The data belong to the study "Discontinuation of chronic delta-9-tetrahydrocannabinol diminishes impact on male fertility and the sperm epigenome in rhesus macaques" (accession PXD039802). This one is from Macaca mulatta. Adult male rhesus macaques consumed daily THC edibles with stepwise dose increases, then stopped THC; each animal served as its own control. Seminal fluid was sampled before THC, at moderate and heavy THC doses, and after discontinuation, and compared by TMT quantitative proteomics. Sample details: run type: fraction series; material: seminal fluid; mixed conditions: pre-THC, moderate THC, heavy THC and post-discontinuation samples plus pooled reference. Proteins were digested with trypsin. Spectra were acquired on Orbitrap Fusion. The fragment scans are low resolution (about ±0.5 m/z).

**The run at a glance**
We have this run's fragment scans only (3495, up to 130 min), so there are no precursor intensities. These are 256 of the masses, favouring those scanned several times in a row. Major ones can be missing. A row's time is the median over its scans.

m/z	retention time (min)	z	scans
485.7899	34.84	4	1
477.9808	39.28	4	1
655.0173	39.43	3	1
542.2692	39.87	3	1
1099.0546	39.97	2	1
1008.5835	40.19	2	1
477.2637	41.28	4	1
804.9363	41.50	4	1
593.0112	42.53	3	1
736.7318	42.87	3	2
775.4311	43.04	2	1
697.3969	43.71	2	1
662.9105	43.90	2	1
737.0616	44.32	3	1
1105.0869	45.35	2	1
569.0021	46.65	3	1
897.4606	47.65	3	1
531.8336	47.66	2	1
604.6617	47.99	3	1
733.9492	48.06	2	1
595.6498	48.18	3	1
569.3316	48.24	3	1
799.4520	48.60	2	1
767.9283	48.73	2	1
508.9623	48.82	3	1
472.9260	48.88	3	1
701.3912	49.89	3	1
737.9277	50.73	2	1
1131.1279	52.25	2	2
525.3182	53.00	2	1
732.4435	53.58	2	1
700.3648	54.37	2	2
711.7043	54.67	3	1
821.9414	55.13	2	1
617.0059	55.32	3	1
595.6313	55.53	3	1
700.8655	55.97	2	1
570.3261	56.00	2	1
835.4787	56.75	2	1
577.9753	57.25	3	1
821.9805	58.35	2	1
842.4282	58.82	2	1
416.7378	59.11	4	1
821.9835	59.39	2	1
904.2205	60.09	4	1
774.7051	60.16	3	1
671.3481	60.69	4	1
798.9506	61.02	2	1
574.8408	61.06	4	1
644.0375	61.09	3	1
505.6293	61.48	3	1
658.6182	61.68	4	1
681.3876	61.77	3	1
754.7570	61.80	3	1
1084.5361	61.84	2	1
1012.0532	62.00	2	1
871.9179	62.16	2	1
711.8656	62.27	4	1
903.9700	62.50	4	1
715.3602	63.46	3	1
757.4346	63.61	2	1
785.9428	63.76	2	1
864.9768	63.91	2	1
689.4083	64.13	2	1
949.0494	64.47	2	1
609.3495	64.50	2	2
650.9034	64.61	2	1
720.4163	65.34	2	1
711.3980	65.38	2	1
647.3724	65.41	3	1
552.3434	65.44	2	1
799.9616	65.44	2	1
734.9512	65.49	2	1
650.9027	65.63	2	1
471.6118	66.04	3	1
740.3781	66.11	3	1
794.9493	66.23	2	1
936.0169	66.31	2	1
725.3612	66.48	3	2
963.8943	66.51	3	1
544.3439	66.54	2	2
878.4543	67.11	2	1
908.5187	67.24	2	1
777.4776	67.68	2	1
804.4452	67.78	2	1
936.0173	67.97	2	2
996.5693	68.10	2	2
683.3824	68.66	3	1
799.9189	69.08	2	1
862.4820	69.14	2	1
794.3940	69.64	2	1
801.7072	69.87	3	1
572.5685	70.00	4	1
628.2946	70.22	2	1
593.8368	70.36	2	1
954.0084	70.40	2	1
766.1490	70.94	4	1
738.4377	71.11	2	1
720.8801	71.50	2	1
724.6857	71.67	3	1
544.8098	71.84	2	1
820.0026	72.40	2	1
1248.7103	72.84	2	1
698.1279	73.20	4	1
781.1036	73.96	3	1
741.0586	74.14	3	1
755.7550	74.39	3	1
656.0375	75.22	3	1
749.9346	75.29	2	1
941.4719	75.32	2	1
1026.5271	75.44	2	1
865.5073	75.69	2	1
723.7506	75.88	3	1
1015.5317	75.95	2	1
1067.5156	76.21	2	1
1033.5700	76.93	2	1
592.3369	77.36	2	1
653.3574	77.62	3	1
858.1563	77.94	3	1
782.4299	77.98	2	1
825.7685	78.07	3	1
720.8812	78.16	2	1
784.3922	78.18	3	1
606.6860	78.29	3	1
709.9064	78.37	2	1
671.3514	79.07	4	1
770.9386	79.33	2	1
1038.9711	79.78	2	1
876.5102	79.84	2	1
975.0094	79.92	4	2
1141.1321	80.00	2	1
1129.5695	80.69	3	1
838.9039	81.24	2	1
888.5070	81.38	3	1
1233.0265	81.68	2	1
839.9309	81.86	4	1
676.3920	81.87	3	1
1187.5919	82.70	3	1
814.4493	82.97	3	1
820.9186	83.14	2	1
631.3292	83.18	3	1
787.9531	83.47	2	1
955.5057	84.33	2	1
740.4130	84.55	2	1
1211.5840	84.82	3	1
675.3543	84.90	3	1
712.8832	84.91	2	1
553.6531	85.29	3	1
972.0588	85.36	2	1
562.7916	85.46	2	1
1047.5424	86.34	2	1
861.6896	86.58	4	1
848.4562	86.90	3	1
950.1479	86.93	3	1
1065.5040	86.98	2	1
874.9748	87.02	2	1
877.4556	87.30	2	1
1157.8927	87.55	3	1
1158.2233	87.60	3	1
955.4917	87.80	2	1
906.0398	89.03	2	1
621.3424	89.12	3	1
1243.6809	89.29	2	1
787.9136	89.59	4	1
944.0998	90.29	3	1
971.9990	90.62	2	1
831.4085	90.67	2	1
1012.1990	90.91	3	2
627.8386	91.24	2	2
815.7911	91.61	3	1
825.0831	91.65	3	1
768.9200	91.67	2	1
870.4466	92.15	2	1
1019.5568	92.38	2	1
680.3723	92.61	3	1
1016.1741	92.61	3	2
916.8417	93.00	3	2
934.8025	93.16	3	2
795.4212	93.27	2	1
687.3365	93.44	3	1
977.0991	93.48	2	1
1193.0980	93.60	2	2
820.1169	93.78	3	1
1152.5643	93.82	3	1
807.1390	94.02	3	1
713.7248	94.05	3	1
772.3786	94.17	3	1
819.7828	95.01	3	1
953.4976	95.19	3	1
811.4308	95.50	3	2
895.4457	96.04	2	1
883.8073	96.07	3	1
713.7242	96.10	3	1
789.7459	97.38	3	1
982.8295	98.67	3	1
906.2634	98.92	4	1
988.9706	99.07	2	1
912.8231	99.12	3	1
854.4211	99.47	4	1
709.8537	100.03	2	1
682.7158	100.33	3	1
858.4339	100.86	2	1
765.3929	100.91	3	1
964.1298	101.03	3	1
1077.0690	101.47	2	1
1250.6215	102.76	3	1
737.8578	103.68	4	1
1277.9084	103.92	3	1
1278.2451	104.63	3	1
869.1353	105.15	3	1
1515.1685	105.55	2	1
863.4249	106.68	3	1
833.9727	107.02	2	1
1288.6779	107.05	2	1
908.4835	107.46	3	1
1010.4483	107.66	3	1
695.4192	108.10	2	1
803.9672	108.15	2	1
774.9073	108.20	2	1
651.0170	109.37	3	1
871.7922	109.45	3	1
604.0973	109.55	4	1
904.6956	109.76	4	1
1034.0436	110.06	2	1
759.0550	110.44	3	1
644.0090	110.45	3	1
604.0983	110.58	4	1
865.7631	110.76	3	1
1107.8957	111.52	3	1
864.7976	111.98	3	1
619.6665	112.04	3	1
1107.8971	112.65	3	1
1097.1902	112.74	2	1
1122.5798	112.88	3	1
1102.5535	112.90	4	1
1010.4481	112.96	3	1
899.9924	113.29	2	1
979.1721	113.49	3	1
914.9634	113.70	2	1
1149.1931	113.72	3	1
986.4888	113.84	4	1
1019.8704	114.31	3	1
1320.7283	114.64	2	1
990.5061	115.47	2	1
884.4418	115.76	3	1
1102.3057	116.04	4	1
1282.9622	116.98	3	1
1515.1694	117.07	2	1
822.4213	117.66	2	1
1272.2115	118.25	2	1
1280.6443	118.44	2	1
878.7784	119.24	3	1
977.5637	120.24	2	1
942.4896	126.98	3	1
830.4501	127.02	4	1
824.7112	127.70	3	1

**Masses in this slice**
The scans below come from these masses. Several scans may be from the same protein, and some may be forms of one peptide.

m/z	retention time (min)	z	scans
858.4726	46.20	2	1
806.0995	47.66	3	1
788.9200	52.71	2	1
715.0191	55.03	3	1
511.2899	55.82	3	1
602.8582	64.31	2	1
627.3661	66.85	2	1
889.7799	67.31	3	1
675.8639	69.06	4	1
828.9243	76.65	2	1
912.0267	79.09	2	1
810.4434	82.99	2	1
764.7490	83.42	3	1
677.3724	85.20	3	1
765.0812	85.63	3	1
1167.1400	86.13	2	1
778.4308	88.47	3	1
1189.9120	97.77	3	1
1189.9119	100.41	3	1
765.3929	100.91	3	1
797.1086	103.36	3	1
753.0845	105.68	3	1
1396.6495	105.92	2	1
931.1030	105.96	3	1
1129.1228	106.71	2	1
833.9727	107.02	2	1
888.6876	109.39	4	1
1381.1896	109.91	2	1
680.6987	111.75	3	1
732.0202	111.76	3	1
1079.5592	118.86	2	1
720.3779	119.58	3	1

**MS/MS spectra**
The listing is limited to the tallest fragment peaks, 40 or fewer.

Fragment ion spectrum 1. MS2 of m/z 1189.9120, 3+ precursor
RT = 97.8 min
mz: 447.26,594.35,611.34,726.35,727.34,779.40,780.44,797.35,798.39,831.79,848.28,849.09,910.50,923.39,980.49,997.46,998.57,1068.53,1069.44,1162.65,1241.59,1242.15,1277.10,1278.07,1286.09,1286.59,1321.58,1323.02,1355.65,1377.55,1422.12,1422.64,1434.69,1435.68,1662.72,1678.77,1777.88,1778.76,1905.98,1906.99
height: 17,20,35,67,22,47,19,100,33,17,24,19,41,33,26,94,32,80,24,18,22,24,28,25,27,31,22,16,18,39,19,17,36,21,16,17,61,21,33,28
Peak assignments:
b2+: 447.26
b3+: 594.35
y2+: 611.34
y3+: 726.35
y3+ isotope: 727.34
b5+: 779.40
b5+ isotope: 780.44
y4+: 797.35
y4+ isotope: 798.39
y12++: 831.79
y5+: 910.50
b7+: 923.39
b8+: 980.49
y6+: 997.46
y6+ isotope: 998.57
y7+: 1068.53
y7+ isotope: 1069.44
a10+: 1162.65
b21-H2O++: 1241.59
b22-H2O++: 1277.10
b22++: 1286.59
b11+: 1321.58
y21++: 1323.02
y10+: 1355.65
b25++: 1422.12
b12+: 1434.69
b12+ isotope: 1435.68
y12+: 1662.72
b14+: 1678.77
b15+: 1777.88
b15+ isotope: 1778.76
b16+: 1905.98
b16+ isotope: 1906.99
Leading candidate: [+304.2071]-AAFGQGSGPIMLDEVQC[+57.0215]M[+15.9949]GTEASLADC[+57.0215]K[+304.2071], 99%

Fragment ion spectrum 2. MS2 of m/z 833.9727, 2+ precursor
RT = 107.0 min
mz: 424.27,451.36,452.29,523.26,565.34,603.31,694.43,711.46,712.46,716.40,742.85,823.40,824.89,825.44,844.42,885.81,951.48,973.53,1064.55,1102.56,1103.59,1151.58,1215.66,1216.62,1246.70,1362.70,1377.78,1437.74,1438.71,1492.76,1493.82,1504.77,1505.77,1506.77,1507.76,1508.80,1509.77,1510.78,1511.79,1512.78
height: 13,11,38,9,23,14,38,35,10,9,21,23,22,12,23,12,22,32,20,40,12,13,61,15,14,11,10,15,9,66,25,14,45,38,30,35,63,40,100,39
Peak assignments:
a1+: 424.27
b1+: 452.29
b2+: 565.34
y5+: 603.31
b3+: 694.43
y6+: 716.40
b4+: 823.40
p-H2O++: 824.89
y7+: 844.42
b5+: 951.48
y8+: 973.53
b6+: 1064.55
y9+: 1102.56
y9+ isotope: 1103.59
b7+: 1151.58
y10+: 1215.66
y10+ isotope: 1216.62
b8-H2O+: 1246.70
b9+: 1377.78
b10+: 1492.76
b10+ isotope: 1493.82
Leading candidate: [+304.2071]-FIEEQLSLLDR, 99%

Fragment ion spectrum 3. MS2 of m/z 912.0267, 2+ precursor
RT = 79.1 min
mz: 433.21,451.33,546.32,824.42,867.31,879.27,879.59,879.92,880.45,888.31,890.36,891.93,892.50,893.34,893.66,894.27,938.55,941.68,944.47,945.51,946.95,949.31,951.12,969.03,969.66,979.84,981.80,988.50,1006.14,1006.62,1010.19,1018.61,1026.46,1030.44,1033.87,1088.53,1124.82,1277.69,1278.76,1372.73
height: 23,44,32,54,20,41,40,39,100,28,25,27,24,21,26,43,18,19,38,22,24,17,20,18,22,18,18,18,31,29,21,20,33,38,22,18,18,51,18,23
Peak assignments:
b1+: 433.21
y1+: 451.33
b2+: 546.32
y5+: 879.27
b6+: 944.47
b6+ isotope: 945.51
y9+: 1277.69
y9+ isotope: 1278.76
b10+: 1372.73
Leading candidate: [+304.2071]-QLPSVDAELDK[+304.2071], 50%; or other, 50%

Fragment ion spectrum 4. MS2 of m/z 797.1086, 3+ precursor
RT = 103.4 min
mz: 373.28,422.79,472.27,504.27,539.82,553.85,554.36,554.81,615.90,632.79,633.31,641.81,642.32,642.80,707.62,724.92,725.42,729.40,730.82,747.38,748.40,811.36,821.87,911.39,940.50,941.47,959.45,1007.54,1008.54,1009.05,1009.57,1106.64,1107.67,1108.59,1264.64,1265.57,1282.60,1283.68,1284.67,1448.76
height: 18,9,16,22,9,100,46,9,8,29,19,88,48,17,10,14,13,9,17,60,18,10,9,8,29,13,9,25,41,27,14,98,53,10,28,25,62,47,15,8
Peak assignments:
y3+: 373.28
y4+: 472.27
b6++: 504.27
b7++: 553.85
y12-H2O++: 632.79
y12++: 641.81
b11++: 724.92
b4-H2O+: 729.40
b4+: 747.38
b4+ isotope: 748.40
y15++: 821.87
y8+: 940.50
y8+ isotope: 941.47
b15++: 959.45
b6+: 1007.54
b16++: 1008.54
b7+: 1106.64
y12-H2O+: 1264.64
y12-H2O+ isotope: 1265.57
y12+: 1282.60
y12+ isotope: 1283.68
b11+: 1448.76
Leading candidate: [+304.2071]-ELSLPYVPSGTPELEVPTR selected as M+1, 90%

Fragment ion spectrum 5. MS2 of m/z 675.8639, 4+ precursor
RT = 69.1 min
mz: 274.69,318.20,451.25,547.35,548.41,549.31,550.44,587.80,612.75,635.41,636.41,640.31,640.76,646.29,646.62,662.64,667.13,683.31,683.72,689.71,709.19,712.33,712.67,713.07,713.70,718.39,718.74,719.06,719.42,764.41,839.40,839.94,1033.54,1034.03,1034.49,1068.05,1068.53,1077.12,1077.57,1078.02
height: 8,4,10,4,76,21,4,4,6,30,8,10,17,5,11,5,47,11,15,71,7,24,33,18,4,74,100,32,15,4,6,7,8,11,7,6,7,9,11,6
Peak assignments:
y2++: 274.69
y3++: 318.20
y1+: 451.25
y2+: 548.41
y2+ isotope: 549.31
y3+: 635.41
y3+ isotope: 636.41
b15+++: 646.62
b9++ or b16+++: 689.71
b17+++: 718.74
y4+: 764.41
b12++: 839.40
b16++: 1033.54
b17-H2O++: 1068.05
b17++: 1077.12
Leading candidate: [+304.2071]-WAVSEVQHHDAITGTESPK[+304.2071], 90%

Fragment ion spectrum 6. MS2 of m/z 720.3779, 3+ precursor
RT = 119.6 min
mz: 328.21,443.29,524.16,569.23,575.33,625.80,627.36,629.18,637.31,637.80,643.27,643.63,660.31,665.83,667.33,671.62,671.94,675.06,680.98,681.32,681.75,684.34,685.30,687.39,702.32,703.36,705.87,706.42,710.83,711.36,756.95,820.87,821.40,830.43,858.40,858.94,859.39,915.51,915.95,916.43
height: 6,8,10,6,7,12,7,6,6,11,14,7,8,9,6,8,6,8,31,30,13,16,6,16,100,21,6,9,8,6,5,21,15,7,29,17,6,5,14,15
Peak assignments:
y3+: 328.21
y4+: 443.29
b8++: 625.80
a3+: 667.33
b9++: 705.87
b11-H2O++: 820.87
b12++: 858.40
b13++: 916.43
Leading candidate: [+304.2071]-YNLAIEELC[+57.0215]TFGDPIV selected as M+1, 60%; or other, 40%

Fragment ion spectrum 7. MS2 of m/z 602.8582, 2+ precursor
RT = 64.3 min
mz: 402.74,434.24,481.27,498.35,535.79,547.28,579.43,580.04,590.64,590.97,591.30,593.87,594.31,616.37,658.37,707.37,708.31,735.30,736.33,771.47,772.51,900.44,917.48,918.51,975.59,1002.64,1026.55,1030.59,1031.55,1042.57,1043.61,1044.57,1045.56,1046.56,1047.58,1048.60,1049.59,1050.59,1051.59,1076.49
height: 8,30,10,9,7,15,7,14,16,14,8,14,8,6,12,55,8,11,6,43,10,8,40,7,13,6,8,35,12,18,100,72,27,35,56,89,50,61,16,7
Peak assignments:
b1+: 434.24
y4-NH3+: 481.27
y4+: 498.35
b2+: 547.28
p-H2O++: 593.87
y5+: 658.37
b3+: 707.37
b3+ isotope: 708.31
y6+: 771.47
y6+ isotope: 772.51
b5-NH3+: 900.44
b5+: 917.48
b5+ isotope: 918.51
a6+: 1002.64
b6+: 1030.59
b6+ isotope: 1031.55
Leading candidate: [+304.2071]-EIC[+57.0215]PLIR, 99%

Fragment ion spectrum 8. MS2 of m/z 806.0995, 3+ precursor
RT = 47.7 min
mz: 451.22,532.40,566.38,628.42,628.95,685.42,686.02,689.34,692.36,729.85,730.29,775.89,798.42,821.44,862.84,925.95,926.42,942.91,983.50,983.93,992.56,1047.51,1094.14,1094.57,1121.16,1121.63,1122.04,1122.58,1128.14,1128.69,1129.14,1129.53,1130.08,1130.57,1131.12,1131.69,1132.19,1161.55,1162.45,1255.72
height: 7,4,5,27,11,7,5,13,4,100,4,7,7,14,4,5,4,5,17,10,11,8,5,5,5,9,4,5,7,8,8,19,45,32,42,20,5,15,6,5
Peak assignments:
y1+: 451.22
b2+: 532.40
y2+: 566.38
y5++: 628.42
y6++: 685.42
b3+: 692.36
y8++: 798.42
b4+: 821.44
y9++: 862.84
b10++: 925.95
y10++: 942.91
b11++ or y11-H2O++: 983.50
y11++: 992.56
b6+: 1047.51
b7+: 1161.55
b7+ isotope: 1162.45
y5+: 1255.72
Leading candidate: [+304.2071]-QVC[+57.0215]EPENPC[+57.0215]K[+304.2071]DK[+304.2071], 99%

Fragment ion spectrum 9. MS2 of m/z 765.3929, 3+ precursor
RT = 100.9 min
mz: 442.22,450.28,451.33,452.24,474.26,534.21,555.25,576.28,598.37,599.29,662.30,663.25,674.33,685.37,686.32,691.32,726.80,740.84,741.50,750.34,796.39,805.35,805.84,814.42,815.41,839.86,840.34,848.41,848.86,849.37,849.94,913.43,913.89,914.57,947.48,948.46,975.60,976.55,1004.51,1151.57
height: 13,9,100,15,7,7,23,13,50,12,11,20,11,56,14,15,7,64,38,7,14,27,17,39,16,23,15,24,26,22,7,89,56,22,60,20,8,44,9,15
Peak assignments:
y1+: 451.33
y1+ isotope: 452.24
b5++: 474.26
b2+: 534.21
b7++: 576.28
y2+: 598.37
y2+ isotope: 599.29
b3+: 662.30
y9++: 674.33
y3+: 685.37
y3+ isotope: 686.32
b9++: 691.32
b10++: 740.84
b11-H2O++ or y4-H2O+: 796.39
b11++: 805.35
y4+: 814.42
y4+ isotope: 815.41
b12-H2O++: 839.86
b4+: 848.41
b12++: 848.86
y5+: 913.43
b5+: 947.48
b5+ isotope: 948.46
a6+: 976.55
b6+: 1004.51
b7+: 1151.57
Leading candidate: [+304.2071]-DNQWVGFDDVESFK[+304.2071], 99%

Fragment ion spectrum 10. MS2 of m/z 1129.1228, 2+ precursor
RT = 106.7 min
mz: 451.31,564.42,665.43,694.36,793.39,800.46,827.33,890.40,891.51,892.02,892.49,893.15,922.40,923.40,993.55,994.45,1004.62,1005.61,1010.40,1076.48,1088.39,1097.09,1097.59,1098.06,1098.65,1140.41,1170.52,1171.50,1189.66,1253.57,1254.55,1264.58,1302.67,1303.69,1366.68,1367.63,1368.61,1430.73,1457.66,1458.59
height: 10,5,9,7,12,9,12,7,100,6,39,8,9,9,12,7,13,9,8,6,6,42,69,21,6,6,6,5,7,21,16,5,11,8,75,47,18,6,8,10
Peak assignments:
y1+: 451.31
y2+: 564.42
y3+: 665.43
b3+: 694.36
b4+: 793.39
y5+: 891.51
b5+: 922.40
b6+: 993.55
b6+ isotope: 994.45
y6+: 1004.62
y6+ isotope: 1005.61
b7+: 1140.41
b8+: 1253.57
b8+ isotope: 1254.55
b9+: 1366.68
b9+ isotope: 1367.63
Leading candidate: [+304.2071]-MEEVEAM[+15.9949]LLPETLK[+304.2071], 99%

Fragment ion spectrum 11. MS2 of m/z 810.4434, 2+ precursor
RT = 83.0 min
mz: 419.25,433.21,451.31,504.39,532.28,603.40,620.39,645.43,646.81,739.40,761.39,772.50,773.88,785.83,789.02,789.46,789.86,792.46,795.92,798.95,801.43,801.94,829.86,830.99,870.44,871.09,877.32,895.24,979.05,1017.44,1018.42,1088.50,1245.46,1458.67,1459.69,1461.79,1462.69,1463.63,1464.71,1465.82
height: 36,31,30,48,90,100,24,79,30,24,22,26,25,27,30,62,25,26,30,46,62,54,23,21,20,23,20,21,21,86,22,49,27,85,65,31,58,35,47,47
Peak assignments:
b1+: 419.25
a2+ or y4+: 504.39
b2+: 532.28
b3+: 603.40
y8+: 1017.44
y8+ isotope: 1018.42
y9+: 1088.50
b8+: 1245.46
Leading candidate: [+304.2071]-NLAPTWEELSR, 99%

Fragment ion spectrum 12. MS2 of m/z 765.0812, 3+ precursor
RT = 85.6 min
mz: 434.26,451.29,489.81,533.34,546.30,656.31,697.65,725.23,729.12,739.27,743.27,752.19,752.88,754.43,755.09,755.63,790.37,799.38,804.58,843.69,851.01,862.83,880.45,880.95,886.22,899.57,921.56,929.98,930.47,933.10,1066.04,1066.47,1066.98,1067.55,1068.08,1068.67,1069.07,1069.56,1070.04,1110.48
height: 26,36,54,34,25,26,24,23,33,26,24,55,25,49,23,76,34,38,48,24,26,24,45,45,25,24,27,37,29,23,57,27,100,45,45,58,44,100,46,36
Peak assignments:
b1+: 434.26
y1+: 451.29
y5++: 489.81
b2+: 533.34
y9++: 752.19
b4+: 790.37
b11++: 843.69
y11++: 880.45
b12++: 921.56
y12++: 929.98
Leading candidate: [+304.2071]-EVPC[+57.0215]YVFDEELRK[+304.2071] selected as M+1, 70%; or other, 30%

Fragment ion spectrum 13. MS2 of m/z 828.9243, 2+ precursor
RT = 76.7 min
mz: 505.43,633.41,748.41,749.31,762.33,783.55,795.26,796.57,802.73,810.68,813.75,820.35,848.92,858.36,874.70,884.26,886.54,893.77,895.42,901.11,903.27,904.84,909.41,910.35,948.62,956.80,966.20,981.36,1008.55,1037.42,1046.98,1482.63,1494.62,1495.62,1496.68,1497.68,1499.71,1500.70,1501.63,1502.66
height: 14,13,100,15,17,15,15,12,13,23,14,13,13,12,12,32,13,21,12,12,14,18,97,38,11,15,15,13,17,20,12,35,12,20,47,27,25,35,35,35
Peak assignments:
b2+: 505.43
b3+ or y11++: 633.41
b4+: 748.41
b4+ isotope: 749.31
y7+: 762.33
b5+: 895.42
y8+: 909.41
y8+ isotope: 910.35
b7+: 1037.42
b11+: 1482.63
Leading candidate: [+304.2071]-SLQDFAAC[+57.0215]GIDR, 99%

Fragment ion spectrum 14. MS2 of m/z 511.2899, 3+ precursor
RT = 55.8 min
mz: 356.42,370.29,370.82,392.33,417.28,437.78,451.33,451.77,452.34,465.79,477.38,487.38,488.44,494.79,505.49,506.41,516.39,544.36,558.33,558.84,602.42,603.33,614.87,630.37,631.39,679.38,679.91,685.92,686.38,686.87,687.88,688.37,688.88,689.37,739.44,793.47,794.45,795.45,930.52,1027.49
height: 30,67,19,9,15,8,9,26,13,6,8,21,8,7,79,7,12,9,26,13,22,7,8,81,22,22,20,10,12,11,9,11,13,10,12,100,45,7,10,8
Peak assignments:
b4++: 370.29
b1+: 392.33
y3+: 417.28
b5++: 451.77
y7++: 465.79
a2+: 477.38
b2-H2O+: 487.38
b2-H2O+ isotope: 488.44
y4+: 516.39
b7++: 558.33
b3+: 602.42
b3+ isotope: 603.33
b8++: 614.87
y5+: 630.37
y5+ isotope: 631.39
b9++: 679.38
b4+: 739.44
y6+: 793.47
y6+ isotope: 794.45
y7+: 930.52
y8+: 1027.49
Leading candidate: [+304.2071]-SLPHYNVIER, 99%

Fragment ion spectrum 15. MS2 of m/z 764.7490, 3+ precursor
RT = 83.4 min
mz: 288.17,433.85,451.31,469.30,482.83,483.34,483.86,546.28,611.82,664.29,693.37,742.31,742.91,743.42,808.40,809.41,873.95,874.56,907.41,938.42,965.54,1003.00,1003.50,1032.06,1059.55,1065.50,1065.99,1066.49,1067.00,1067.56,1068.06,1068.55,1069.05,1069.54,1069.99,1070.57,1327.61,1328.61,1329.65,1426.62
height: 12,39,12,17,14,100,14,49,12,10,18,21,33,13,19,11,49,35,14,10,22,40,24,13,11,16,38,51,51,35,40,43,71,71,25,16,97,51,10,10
Peak assignments:
y2+: 288.17
b2++: 433.85
b3++: 483.34
y4+: 546.28
b5++: 611.82
y10++: 664.29
b6++: 693.37
b7++: 742.91
y6+: 808.40
y6+ isotope: 809.41
b9++: 873.95
y7+: 907.41
b10++: 938.42
b3+: 965.54
b11++: 1003.00
b12++: 1059.55
y10+: 1327.61
y10+ isotope: 1328.61
y11+: 1426.62
Leading candidate: [+304.2071]-K[+304.2071]EVPC[+57.0215]YVFDEELR, 99%

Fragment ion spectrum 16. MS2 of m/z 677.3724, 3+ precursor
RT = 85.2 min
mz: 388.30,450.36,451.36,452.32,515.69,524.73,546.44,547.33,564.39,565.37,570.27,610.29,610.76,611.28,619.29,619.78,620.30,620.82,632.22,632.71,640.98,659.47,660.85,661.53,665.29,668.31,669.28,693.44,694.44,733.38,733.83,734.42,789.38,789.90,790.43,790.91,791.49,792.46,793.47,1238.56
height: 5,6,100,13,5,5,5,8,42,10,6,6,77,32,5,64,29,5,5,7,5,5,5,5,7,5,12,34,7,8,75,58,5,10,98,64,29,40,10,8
Peak assignments:
y1+: 451.36
y1+ isotope: 452.32
y2-H2O+: 546.44
y2-NH3+: 547.33
y2+: 564.39
y2+ isotope: 565.37
b7++: 570.27
b8-H2O++: 610.76
b8++: 619.78
b9++: 669.28
y3+: 693.44
y3+ isotope: 694.44
b10++: 733.83
b11++: 790.43
y4+: 792.46
y4+ isotope: 793.47
b8+: 1238.56
Leading candidate: [+304.2071]-DEELSC[+57.0215]TVVELK[+304.2071], 90%

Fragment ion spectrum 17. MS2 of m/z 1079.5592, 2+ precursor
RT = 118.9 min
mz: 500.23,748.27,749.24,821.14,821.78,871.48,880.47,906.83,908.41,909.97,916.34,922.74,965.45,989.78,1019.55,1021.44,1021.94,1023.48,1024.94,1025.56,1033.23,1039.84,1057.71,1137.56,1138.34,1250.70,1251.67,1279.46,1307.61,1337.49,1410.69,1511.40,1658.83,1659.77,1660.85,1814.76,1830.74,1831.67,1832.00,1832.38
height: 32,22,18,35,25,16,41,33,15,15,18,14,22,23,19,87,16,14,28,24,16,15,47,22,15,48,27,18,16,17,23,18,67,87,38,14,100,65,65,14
Peak assignments:
y5+: 500.23
y7+: 748.27
y8+: 908.41
y9+: 1021.44
b7+: 1137.56
b8+: 1250.70
b8+ isotope: 1251.67
y11+: 1279.46
b9+: 1410.69
b11+: 1658.83
b13+: 1830.74
b13+ isotope: 1831.67
Leading candidate: [+304.2071]-YNLAIEELC[+57.0215]TFGDPIV, 90%

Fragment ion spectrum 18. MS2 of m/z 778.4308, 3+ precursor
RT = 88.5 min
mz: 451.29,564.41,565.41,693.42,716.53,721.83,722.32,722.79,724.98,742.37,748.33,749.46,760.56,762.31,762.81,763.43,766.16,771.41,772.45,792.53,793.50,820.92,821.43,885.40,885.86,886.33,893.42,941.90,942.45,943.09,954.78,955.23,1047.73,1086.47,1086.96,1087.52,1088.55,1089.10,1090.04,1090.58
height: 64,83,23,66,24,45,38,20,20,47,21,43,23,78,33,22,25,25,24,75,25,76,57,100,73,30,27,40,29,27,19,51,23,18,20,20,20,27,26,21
Against scan 16, this peptide measures about 303.18 Da heavier. Shared peaks include scan 16's y1+, y2+, y3+ and y4+. Moved by the same mass, divided by the ion's charge: that scan's b7++ to 721.83 (b9++ here), b8++ to 771.41 (b10++ here), b9++ to 820.92 (b11++ here), b10++ to 885.40 (b12++ here), b11++ to 942.45 (b13++ here).
Peak assignments:
y1+: 451.29
y2+: 564.41
y2+ isotope: 565.41
y3+: 693.42
b9++: 721.83
b10++: 771.41
y4+: 792.53
y4+ isotope: 793.50
b11++: 820.92
b12++: 885.40
b13++: 942.45
Leading candidate: [+304.2071]-FRDEELSC[+57.0215]TVVELK[+304.2071], 80%; or other, 20%

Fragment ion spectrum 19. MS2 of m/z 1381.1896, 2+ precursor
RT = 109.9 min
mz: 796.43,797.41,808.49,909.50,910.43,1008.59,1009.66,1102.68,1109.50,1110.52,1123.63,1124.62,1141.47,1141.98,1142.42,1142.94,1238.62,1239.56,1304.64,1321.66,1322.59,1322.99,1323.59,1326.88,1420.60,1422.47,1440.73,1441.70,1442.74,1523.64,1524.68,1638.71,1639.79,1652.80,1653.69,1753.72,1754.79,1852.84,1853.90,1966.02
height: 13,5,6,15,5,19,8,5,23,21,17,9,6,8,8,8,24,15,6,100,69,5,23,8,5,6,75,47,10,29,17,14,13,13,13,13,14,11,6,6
Peak assignments:
b5+: 796.43
b5+ isotope: 797.41
y6+: 808.49
b6+: 909.50
b6+ isotope: 910.43
b7+ or y8+: 1008.59
y9+: 1109.50
b8+: 1123.63
b8+ isotope: 1124.62
b9+: 1238.62
b9+ isotope: 1239.56
y11-NH3+: 1304.64
y11+: 1321.66
y11+ isotope: 1322.59
b11+: 1440.73
b11+ isotope: 1441.70
y13+: 1523.64
y13+ isotope: 1524.68
y14+: 1638.71
y14+ isotope: 1639.79
b13+: 1652.80
b13+ isotope: 1653.69
y15+: 1753.72
y15+ isotope: 1754.79
y16+: 1852.84
y16+ isotope: 1853.90
y17+: 1966.02
Leading candidate: [+304.2071]-LSGAYLVDDSDPDTSLFINVC[+57.0215]R, 90%

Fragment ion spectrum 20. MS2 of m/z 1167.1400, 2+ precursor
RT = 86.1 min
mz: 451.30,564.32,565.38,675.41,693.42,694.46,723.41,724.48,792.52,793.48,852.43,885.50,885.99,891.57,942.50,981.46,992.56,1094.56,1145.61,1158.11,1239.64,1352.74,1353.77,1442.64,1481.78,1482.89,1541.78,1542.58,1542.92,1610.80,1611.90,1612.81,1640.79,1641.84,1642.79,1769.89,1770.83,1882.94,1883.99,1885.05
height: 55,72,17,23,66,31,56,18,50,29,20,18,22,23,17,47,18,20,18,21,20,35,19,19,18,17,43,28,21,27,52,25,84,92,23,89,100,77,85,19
Against scan 16, this peptide measures about 303.17 Da heavier. Shared peaks include scan 16's y1+, y2+, y3+ and y4+. Shifted by that mass, divided by the ion's charge: scan 16's b8+ to 1541.78 (b10+ here), b10++ to 885.50 (b12++ here).
Peak assignments:
y1+: 451.30
y2+: 564.32
y2+ isotope: 565.38
y3-H2O+: 675.41
y3+: 693.42
y3+ isotope: 694.46
b3+: 723.41
b3+ isotope: 724.48
y4+: 792.52
y4+ isotope: 793.48
b4+: 852.43
b12++: 885.50
y5+: 891.57
b5+: 981.46
y6+: 992.56
b6+: 1094.56
p-H2O++: 1158.11
y8+: 1239.64
y9+: 1352.74
y9+ isotope: 1353.77
b9+: 1442.64
y10+: 1481.78
y10+ isotope: 1482.89
b10+: 1541.78
b10+ isotope: 1542.58
y11+: 1610.80
b11+: 1640.79
b11+ isotope: 1641.84
b12+: 1769.89
b12+ isotope: 1770.83
b13+: 1882.94
b13+ isotope: 1883.99
Leading candidate: [+304.2071]-FRDEELSC[+57.0215]TVVELK[+304.2071], 99%

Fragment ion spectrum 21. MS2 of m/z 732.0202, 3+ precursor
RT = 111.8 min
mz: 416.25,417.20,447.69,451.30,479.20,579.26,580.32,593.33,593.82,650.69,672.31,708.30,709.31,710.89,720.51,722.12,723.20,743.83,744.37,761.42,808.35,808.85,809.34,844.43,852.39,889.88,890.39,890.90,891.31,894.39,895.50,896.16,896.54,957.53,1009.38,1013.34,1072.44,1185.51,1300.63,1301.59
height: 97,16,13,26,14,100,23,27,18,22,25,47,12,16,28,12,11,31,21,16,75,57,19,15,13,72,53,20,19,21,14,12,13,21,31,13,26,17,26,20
Peak assignments:
y4+: 416.25
y4+ isotope: 417.20
y7++: 447.69
b6++: 479.20
y5+: 579.26
y5+ isotope: 580.32
b8++: 593.33
b9++: 650.69
b3+: 672.31
y6+: 708.30
y6+ isotope: 709.31
b10++: 743.83
b11++: 808.35
b5+: 844.43
b12++: 889.88
y7+: 894.39
y7+ isotope: 895.50
b6+: 957.53
y8+: 1009.38
b7+: 1072.44
b8+: 1185.51
b9+: 1300.63
b9+ isotope: 1301.59
Leading candidate: [+304.2071]-YGFDGLDLDWEYPGSR, 99%

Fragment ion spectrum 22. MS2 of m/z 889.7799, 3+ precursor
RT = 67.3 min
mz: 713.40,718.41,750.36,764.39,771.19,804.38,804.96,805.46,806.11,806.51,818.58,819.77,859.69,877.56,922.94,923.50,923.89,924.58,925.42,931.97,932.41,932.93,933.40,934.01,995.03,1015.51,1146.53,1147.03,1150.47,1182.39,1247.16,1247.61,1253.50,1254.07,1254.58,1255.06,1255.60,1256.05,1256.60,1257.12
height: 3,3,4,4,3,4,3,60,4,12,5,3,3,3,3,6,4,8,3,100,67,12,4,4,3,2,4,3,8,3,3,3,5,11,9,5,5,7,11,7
Peak assignments:
y6+: 750.36
b5+: 805.46
y16++: 931.97
b7+: 1015.51
y20++: 1146.53
y10+: 1150.47
b20++: 1247.16
Leading candidate: [+304.2071]-ASLNDPLC[+57.0215]SVRPSSETC[+57.0215]NSIR, 90%

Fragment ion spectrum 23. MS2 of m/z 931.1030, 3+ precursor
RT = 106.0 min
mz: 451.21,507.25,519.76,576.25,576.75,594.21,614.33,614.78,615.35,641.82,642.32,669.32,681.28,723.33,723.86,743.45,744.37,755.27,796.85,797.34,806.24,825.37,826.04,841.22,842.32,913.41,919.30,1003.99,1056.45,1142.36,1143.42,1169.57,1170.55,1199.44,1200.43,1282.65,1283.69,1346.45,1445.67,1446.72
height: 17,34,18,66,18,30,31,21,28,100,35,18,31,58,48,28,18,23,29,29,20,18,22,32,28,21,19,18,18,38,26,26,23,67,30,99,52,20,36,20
Peak assignments:
y4+: 507.25
y5+: 594.21
b9++: 641.82
a3+: 642.32
y6+: 681.28
b10++: 723.33
y13++: 755.27
b11++: 796.85
b12++: 825.37
y7+: 841.22
y16++: 919.30
b7+: 1056.45
y10+: 1142.36
y10+ isotope: 1143.42
b8+: 1169.57
b8+ isotope: 1170.55
y11+: 1199.44
y11+ isotope: 1200.43
b9+: 1282.65
b9+ isotope: 1283.69
y12+: 1346.45
b10+: 1445.67
b10+ isotope: 1446.72
Leading candidate: [+304.2071]-YSDGDLTLIYFGGDEC[+57.0215]SSGFQR, 99%

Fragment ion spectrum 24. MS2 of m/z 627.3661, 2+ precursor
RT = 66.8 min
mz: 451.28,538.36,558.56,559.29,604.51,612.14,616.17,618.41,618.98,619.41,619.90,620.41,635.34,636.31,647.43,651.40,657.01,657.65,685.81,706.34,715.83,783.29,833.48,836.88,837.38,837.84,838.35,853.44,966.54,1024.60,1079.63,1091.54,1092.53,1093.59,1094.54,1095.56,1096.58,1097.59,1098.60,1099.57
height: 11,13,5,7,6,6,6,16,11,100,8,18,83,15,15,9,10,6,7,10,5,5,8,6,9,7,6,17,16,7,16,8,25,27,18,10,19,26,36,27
Peak assignments:
p-H2O++: 618.41
y5+: 619.41
b4+: 635.34
b4+ isotope: 636.31
b5+: 706.34
b6+: 853.44
b7+: 966.54
b8+: 1079.63
Leading candidate: [+304.2071]-GSADAFIIR, 95%

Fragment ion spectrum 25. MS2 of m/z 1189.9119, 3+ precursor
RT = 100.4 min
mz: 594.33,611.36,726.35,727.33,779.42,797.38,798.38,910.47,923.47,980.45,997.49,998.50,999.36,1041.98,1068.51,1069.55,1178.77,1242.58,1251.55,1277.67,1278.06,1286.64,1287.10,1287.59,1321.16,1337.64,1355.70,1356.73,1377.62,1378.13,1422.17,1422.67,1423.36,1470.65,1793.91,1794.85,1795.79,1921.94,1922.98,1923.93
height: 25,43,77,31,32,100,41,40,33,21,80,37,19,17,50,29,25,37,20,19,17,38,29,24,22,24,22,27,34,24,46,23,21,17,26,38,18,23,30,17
Same precursor as scan 1, but 3 min later. A modification may sit on another residue here, which would move the fragments between the two sites. Recurring here: scan 1's b25++, y2+, y3+, y4+, y5+, y6+, y7+ and y10+.
Peak assignments:
b3+: 594.33
y2+: 611.36
y3+: 726.35
y3+ isotope: 727.33
b5+: 779.42
y4+: 797.38
y4+ isotope: 798.38
y5+: 910.47
b7+: 923.47
b8+: 980.45
y6+: 997.49
y6+ isotope: 998.50
b17++: 1041.98
y7+: 1068.51
y7+ isotope: 1069.55
b11+: 1337.64
y10+: 1355.70
b25++: 1422.17
a12+: 1422.67
b26-H2O++ or b26-NH3++: 1470.65
b15+: 1793.91
b16+: 1921.94
b16+ isotope: 1922.98
Leading candidate: [+304.2071]-AAFGQGSGPIM[+15.9949]LDEVQC[+57.0215]MGTEASLADC[+57.0215]K[+304.2071], 95%

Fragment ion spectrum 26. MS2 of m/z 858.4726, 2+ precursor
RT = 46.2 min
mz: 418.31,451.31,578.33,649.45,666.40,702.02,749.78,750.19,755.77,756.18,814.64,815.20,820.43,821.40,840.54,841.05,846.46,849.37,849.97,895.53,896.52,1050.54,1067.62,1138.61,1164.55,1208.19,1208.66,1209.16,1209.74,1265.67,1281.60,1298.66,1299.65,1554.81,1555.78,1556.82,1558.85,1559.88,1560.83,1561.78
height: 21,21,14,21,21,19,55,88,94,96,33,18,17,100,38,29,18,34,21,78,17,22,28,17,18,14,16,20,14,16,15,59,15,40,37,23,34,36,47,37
Peak assignments:
b1+: 418.31
y1+: 451.31
b2+: 578.33
b3+: 649.45
y3+: 666.40
b5+: 821.40
p-H2O++: 849.37
y5+: 895.53
y5+ isotope: 896.52
b7+: 1050.54
y7+: 1067.62
y8+: 1138.61
b8+: 1164.55
b9+: 1265.67
y9-NH3+: 1281.60
y9+: 1298.66
y9+ isotope: 1299.65
Leading candidate: [+304.2071]-IC[+57.0215]AGDTQNTK[+304.2071], 99%

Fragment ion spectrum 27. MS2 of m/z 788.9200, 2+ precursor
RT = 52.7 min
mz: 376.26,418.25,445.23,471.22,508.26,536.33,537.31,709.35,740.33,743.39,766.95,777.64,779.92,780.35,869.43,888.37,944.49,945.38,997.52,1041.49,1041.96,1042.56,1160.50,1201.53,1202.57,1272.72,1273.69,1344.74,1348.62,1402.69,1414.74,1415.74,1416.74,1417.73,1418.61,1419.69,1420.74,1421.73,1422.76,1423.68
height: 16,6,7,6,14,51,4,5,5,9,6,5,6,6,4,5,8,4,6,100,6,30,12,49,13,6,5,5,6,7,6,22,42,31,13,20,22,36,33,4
Peak assignments:
b1+: 376.26
a2+: 508.26
b2+: 536.33
b2+ isotope: 537.31
p-H2O++: 779.92
b6+: 888.37
y9+: 944.49
y9+ isotope: 945.38
y10+: 1041.49
y11+: 1201.53
y11+ isotope: 1202.57
b11+: 1402.69
Leading candidate: [+304.2071]-AC[+57.0215]PPGTAAC[+57.0215]LVR, 90%

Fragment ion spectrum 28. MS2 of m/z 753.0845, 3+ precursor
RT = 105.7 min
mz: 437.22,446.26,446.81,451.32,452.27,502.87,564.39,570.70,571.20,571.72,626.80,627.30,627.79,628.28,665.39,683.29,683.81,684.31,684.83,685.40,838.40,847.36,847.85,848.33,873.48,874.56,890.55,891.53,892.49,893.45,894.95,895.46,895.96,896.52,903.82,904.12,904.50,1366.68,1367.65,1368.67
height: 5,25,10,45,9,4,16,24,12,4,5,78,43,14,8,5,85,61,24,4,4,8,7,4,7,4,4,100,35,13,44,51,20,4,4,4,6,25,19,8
Same neutral mass as scan 10, at another charge. A modification may sit on another residue here, which would move the fragments between the two sites. Shared peaks include that scan's b9+, y1+, y2+, y3+ and y5+.
Peak assignments:
y5++: 446.26
y1+: 451.32
y6++: 502.87
y2+: 564.39
b7++: 570.70
b8++: 627.30
y3+: 665.39
b9++: 683.81
b12-H2O++: 838.40
b12++: 847.36
y5-H2O+: 873.48
y5+: 891.53
y5+ isotope: 892.49
b9+: 1366.68
b9+ isotope: 1367.65
Leading candidate: [+304.2071]-M[+15.9949]EEVEAMLLPETLK[+304.2071], 75%; or [+304.2071]-MEEVEAM[+15.9949]LLPETLK[+304.2071], 15%
Positional isomers that this scan does not fully resolve.

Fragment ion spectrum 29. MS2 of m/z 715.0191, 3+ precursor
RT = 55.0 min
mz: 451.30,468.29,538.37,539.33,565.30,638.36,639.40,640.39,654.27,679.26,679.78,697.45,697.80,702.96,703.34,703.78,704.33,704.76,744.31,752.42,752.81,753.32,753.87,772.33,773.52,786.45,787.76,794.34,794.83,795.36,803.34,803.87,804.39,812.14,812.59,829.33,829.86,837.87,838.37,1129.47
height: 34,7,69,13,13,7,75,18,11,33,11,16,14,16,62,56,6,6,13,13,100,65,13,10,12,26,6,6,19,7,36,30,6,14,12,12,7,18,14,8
Peak assignments:
y1+: 451.30
b1+: 468.29
y2+: 538.37
y2+ isotope: 539.33
b8++: 565.30
y3+: 639.40
y3+ isotope: 640.39
b10++: 679.26
b11++: 752.81
b4+: 772.33
y4+: 786.45
b12-H2O++: 794.34
b12++: 803.34
b5+: 829.33
b13-H2O++: 837.87
b8+: 1129.47
Leading candidate: [+304.2071]-YSGC[+57.0215]GGNENNFTSK[+304.2071], 99%

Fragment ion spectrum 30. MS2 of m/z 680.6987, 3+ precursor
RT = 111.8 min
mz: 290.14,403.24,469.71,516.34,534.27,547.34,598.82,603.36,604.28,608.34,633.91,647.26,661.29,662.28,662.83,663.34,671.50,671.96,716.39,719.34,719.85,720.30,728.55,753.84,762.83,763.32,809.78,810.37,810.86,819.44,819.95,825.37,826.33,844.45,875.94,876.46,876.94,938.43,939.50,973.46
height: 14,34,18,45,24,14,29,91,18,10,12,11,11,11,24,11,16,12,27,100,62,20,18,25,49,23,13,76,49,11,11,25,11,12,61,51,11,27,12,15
Compared with scan 2, this peptide measures about 373.14 Da heavier. The peaks in common include scan 2's y5+, y6+, y7+ and y8+. Shifted by that mass: scan 2's b1+ to 825.37 (b5+ here), b2+ to 938.43 (b6+ here).
Peak assignments:
y2+: 290.14
y3+: 403.24
y4+: 516.34
b7++: 534.27
b3+: 547.34
b8++: 598.82
y5+: 603.36
y5+ isotope: 604.28
y10++: 608.34
b4-NH3+: 661.29
b9++: 662.83
y6+: 716.39
b10++: 719.34
b11-H2O++: 753.84
b11++: 762.83
b12-H2O++: 810.37
b12++: 819.44
b5+: 825.37
b5+ isotope: 826.33
y7+: 844.45
b13++: 875.94
b6+: 938.43
b6+ isotope: 939.50
y8+: 973.46
Leading candidate: [+304.2071]-GNAMFIEEQLSLLDR, 99%

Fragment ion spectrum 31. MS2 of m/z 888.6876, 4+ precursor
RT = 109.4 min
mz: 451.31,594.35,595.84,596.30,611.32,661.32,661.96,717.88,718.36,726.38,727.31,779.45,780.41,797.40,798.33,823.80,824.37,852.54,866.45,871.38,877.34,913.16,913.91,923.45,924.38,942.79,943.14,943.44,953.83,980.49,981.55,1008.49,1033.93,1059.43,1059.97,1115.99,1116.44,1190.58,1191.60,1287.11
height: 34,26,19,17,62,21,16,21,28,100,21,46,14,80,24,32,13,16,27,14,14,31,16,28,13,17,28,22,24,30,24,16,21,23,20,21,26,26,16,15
Against scan 25, the neutral mass is about 15.99 Da lighter. Shared peaks include scan 25's b3+, b5+, b7+, b8+, y2+, y3+ and y4+.
Peak assignments:
y1+: 451.31
b3+: 594.35
y2+: 611.32
y3+: 726.38
y3+ isotope: 727.31
b5+: 779.45
y4+: 797.40
y4+ isotope: 798.33
y12++: 823.80
b7+: 923.45
b7+ isotope: 924.38
b8+: 980.49
y16++: 1059.43
y17++: 1116.44
b10+: 1190.58
b10+ isotope: 1191.60
y20++: 1287.11
Leading candidate: [+304.2071]-AAFGQGSGPIMLDEVQC[+57.0215]MGTEASLADC[+57.0215]K[+304.2071], 90%

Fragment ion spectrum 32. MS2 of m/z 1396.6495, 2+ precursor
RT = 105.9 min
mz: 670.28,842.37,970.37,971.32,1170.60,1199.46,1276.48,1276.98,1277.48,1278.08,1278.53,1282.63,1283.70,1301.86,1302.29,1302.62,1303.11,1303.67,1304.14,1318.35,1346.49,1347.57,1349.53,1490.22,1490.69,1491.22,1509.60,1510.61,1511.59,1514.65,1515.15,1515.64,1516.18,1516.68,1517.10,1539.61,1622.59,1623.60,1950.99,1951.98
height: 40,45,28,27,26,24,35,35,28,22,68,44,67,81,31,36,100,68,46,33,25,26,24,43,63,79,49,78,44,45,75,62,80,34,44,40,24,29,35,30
Peak assignments:
b3+: 670.28
b5+: 842.37
y8+: 970.37
y11+: 1199.46
b9+: 1282.63
y12+: 1346.49
y12+ isotope: 1347.57
y13+: 1509.60
y14+: 1622.59
y14+ isotope: 1623.60
b15+: 1950.99
b15+ isotope: 1951.98
Leading candidate: [+304.2071]-YSDGDLTLIYFGGDEC[+57.0215]SSGFQR selected as M+1, 75%; or other, 25%

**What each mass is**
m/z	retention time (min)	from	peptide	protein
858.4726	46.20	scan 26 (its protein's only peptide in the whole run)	[+304.2071]-IC[+57.0215]AGDTQNTK[+304.2071]	PRSS48 (rests on one peptide)
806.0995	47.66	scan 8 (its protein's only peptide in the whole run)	[+304.2071]-QVC[+57.0215]EPENPC[+57.0215]K[+304.2071]DK[+304.2071]	THBS2 (rests on one peptide)
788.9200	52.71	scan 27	[+304.2071]-AC[+57.0215]PPGTAAC[+57.0215]LVR	IGF2R
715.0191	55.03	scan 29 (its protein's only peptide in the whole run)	[+304.2071]-YSGC[+57.0215]GGNENNFTSK[+304.2071]	TFPI (rests on one peptide)
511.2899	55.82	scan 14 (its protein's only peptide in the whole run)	[+304.2071]-SLPHYNVIER	B3GALNT1 (rests on one peptide)
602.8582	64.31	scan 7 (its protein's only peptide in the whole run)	[+304.2071]-EIC[+57.0215]PLIR	BPIFA2 (rests on one peptide)
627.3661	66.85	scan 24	[+304.2071]-GSADAFIIR	IGF2R
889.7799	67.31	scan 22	[+304.2071]-ASLNDPLC[+57.0215]SVRPSSETC[+57.0215]NSIR	Prominin-like protein 1 (G7MSM0)
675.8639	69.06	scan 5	[+304.2071]-WAVSEVQHHDAITGTESPK[+304.2071]	Alpha-mannosidase (G7MSI5)
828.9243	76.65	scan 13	[+304.2071]-SLQDFAAC[+57.0215]GIDR	Prominin-like protein 1 (G7MSM0)
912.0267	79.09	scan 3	[+304.2071]-QLPSVDAELDK[+304.2071] (uncertain)	Prominin-like protein 1 (G7MSM0), if the peptide is right
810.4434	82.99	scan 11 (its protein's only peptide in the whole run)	[+304.2071]-NLAPTWEELSR	BLOC1S5 (rests on one peptide)
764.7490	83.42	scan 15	[+304.2071]-K[+304.2071]EVPC[+57.0215]YVFDEELR	IGF2R
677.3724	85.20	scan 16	[+304.2071]-DEELSC[+57.0215]TVVELK[+304.2071]	Serpin domain-containing protein (A0A5K1UMZ5)
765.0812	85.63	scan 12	[+304.2071]-EVPC[+57.0215]YVFDEELRK[+304.2071] selected as M+1 (uncertain)	IGF2R, if the peptide is right
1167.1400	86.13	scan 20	[+304.2071]-FRDEELSC[+57.0215]TVVELK[+304.2071]	Serpin domain-containing protein (A0A5K1UMZ5)
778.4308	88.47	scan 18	[+304.2071]-FRDEELSC[+57.0215]TVVELK[+304.2071] (uncertain)	Serpin domain-containing protein (A0A5K1UMZ5), if the peptide is right
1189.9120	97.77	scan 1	[+304.2071]-AAFGQGSGPIMLDEVQC[+57.0215]M[+15.9949]GTEASLADC[+57.0215]K[+304.2071]	LGALS3BP
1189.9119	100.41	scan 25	[+304.2071]-AAFGQGSGPIM[+15.9949]LDEVQC[+57.0215]MGTEASLADC[+57.0215]K[+304.2071]	LGALS3BP
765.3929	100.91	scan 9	[+304.2071]-DNQWVGFDDVESFK[+304.2071]	CHIT1
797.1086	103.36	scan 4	[+304.2071]-ELSLPYVPSGTPELEVPTR selected as M+1	CHIT1
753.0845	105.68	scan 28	[+304.2071]-M[+15.9949]EEVEAMLLPETLK[+304.2071] (site uncertain)	Serpin domain-containing protein (A0A5K1UMZ5)
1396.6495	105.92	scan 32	[+304.2071]-YSDGDLTLIYFGGDEC[+57.0215]SSGFQR selected as M+1 (uncertain)	IGF2R, if the peptide is right
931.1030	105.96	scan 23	[+304.2071]-YSDGDLTLIYFGGDEC[+57.0215]SSGFQR	IGF2R
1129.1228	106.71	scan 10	[+304.2071]-MEEVEAM[+15.9949]LLPETLK[+304.2071]	Serpin domain-containing protein (A0A5K1UMZ5)
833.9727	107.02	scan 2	[+304.2071]-FIEEQLSLLDR	Serpin domain-containing protein (A0A5K1UMZ5)
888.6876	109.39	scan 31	[+304.2071]-AAFGQGSGPIMLDEVQC[+57.0215]MGTEASLADC[+57.0215]K[+304.2071]	LGALS3BP
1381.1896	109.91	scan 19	[+304.2071]-LSGAYLVDDSDPDTSLFINVC[+57.0215]R	IGF2R
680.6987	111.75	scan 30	[+304.2071]-GNAMFIEEQLSLLDR	Serpin domain-containing protein (A0A5K1UMZ5)
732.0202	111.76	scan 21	[+304.2071]-YGFDGLDLDWEYPGSR	CHIT1
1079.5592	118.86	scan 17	[+304.2071]-YNLAIEELC[+57.0215]TFGDPIV	CTSZ
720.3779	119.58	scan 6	[+304.2071]-YNLAIEELC[+57.0215]TFGDPIV selected as M+1 (uncertain)	CTSZ, if the peptide is right

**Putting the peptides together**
- Scans 2, 10, 16, 20, 28 and 30: 5 peptides of Serpin domain-containing protein (EGK_18506, A0A5K1UMZ5). These scans cover residues 163-177, 279-292 and 309-322 of its 448 residues. Scan 18 may belong here too.
- Scans 4, 9 and 21: 3 peptides of Chitotriosidase-1 (CHIT1, F7E1Y2). These scans cover residues 145-160, 343-356 and 399-417 of its 481 residues.
- Scans 13 and 22: 2 peptides of Prominin-like protein 1 (EGK_15594, G7MSM0). These scans cover residues 300-320 and 617-628 of its 860 residues. Scan 3 may belong here too.
- Scans 15, 19, 23, 24 and 27: 5 peptides of Cation-independent mannose-6-phosphate receptor (IGF2R, F6RDI1). These scans cover residues 170-182, 192-213, 227-238, 405-426 and 1031-1039 of its 2491 residues. Scans 12 and 32 may belong here too.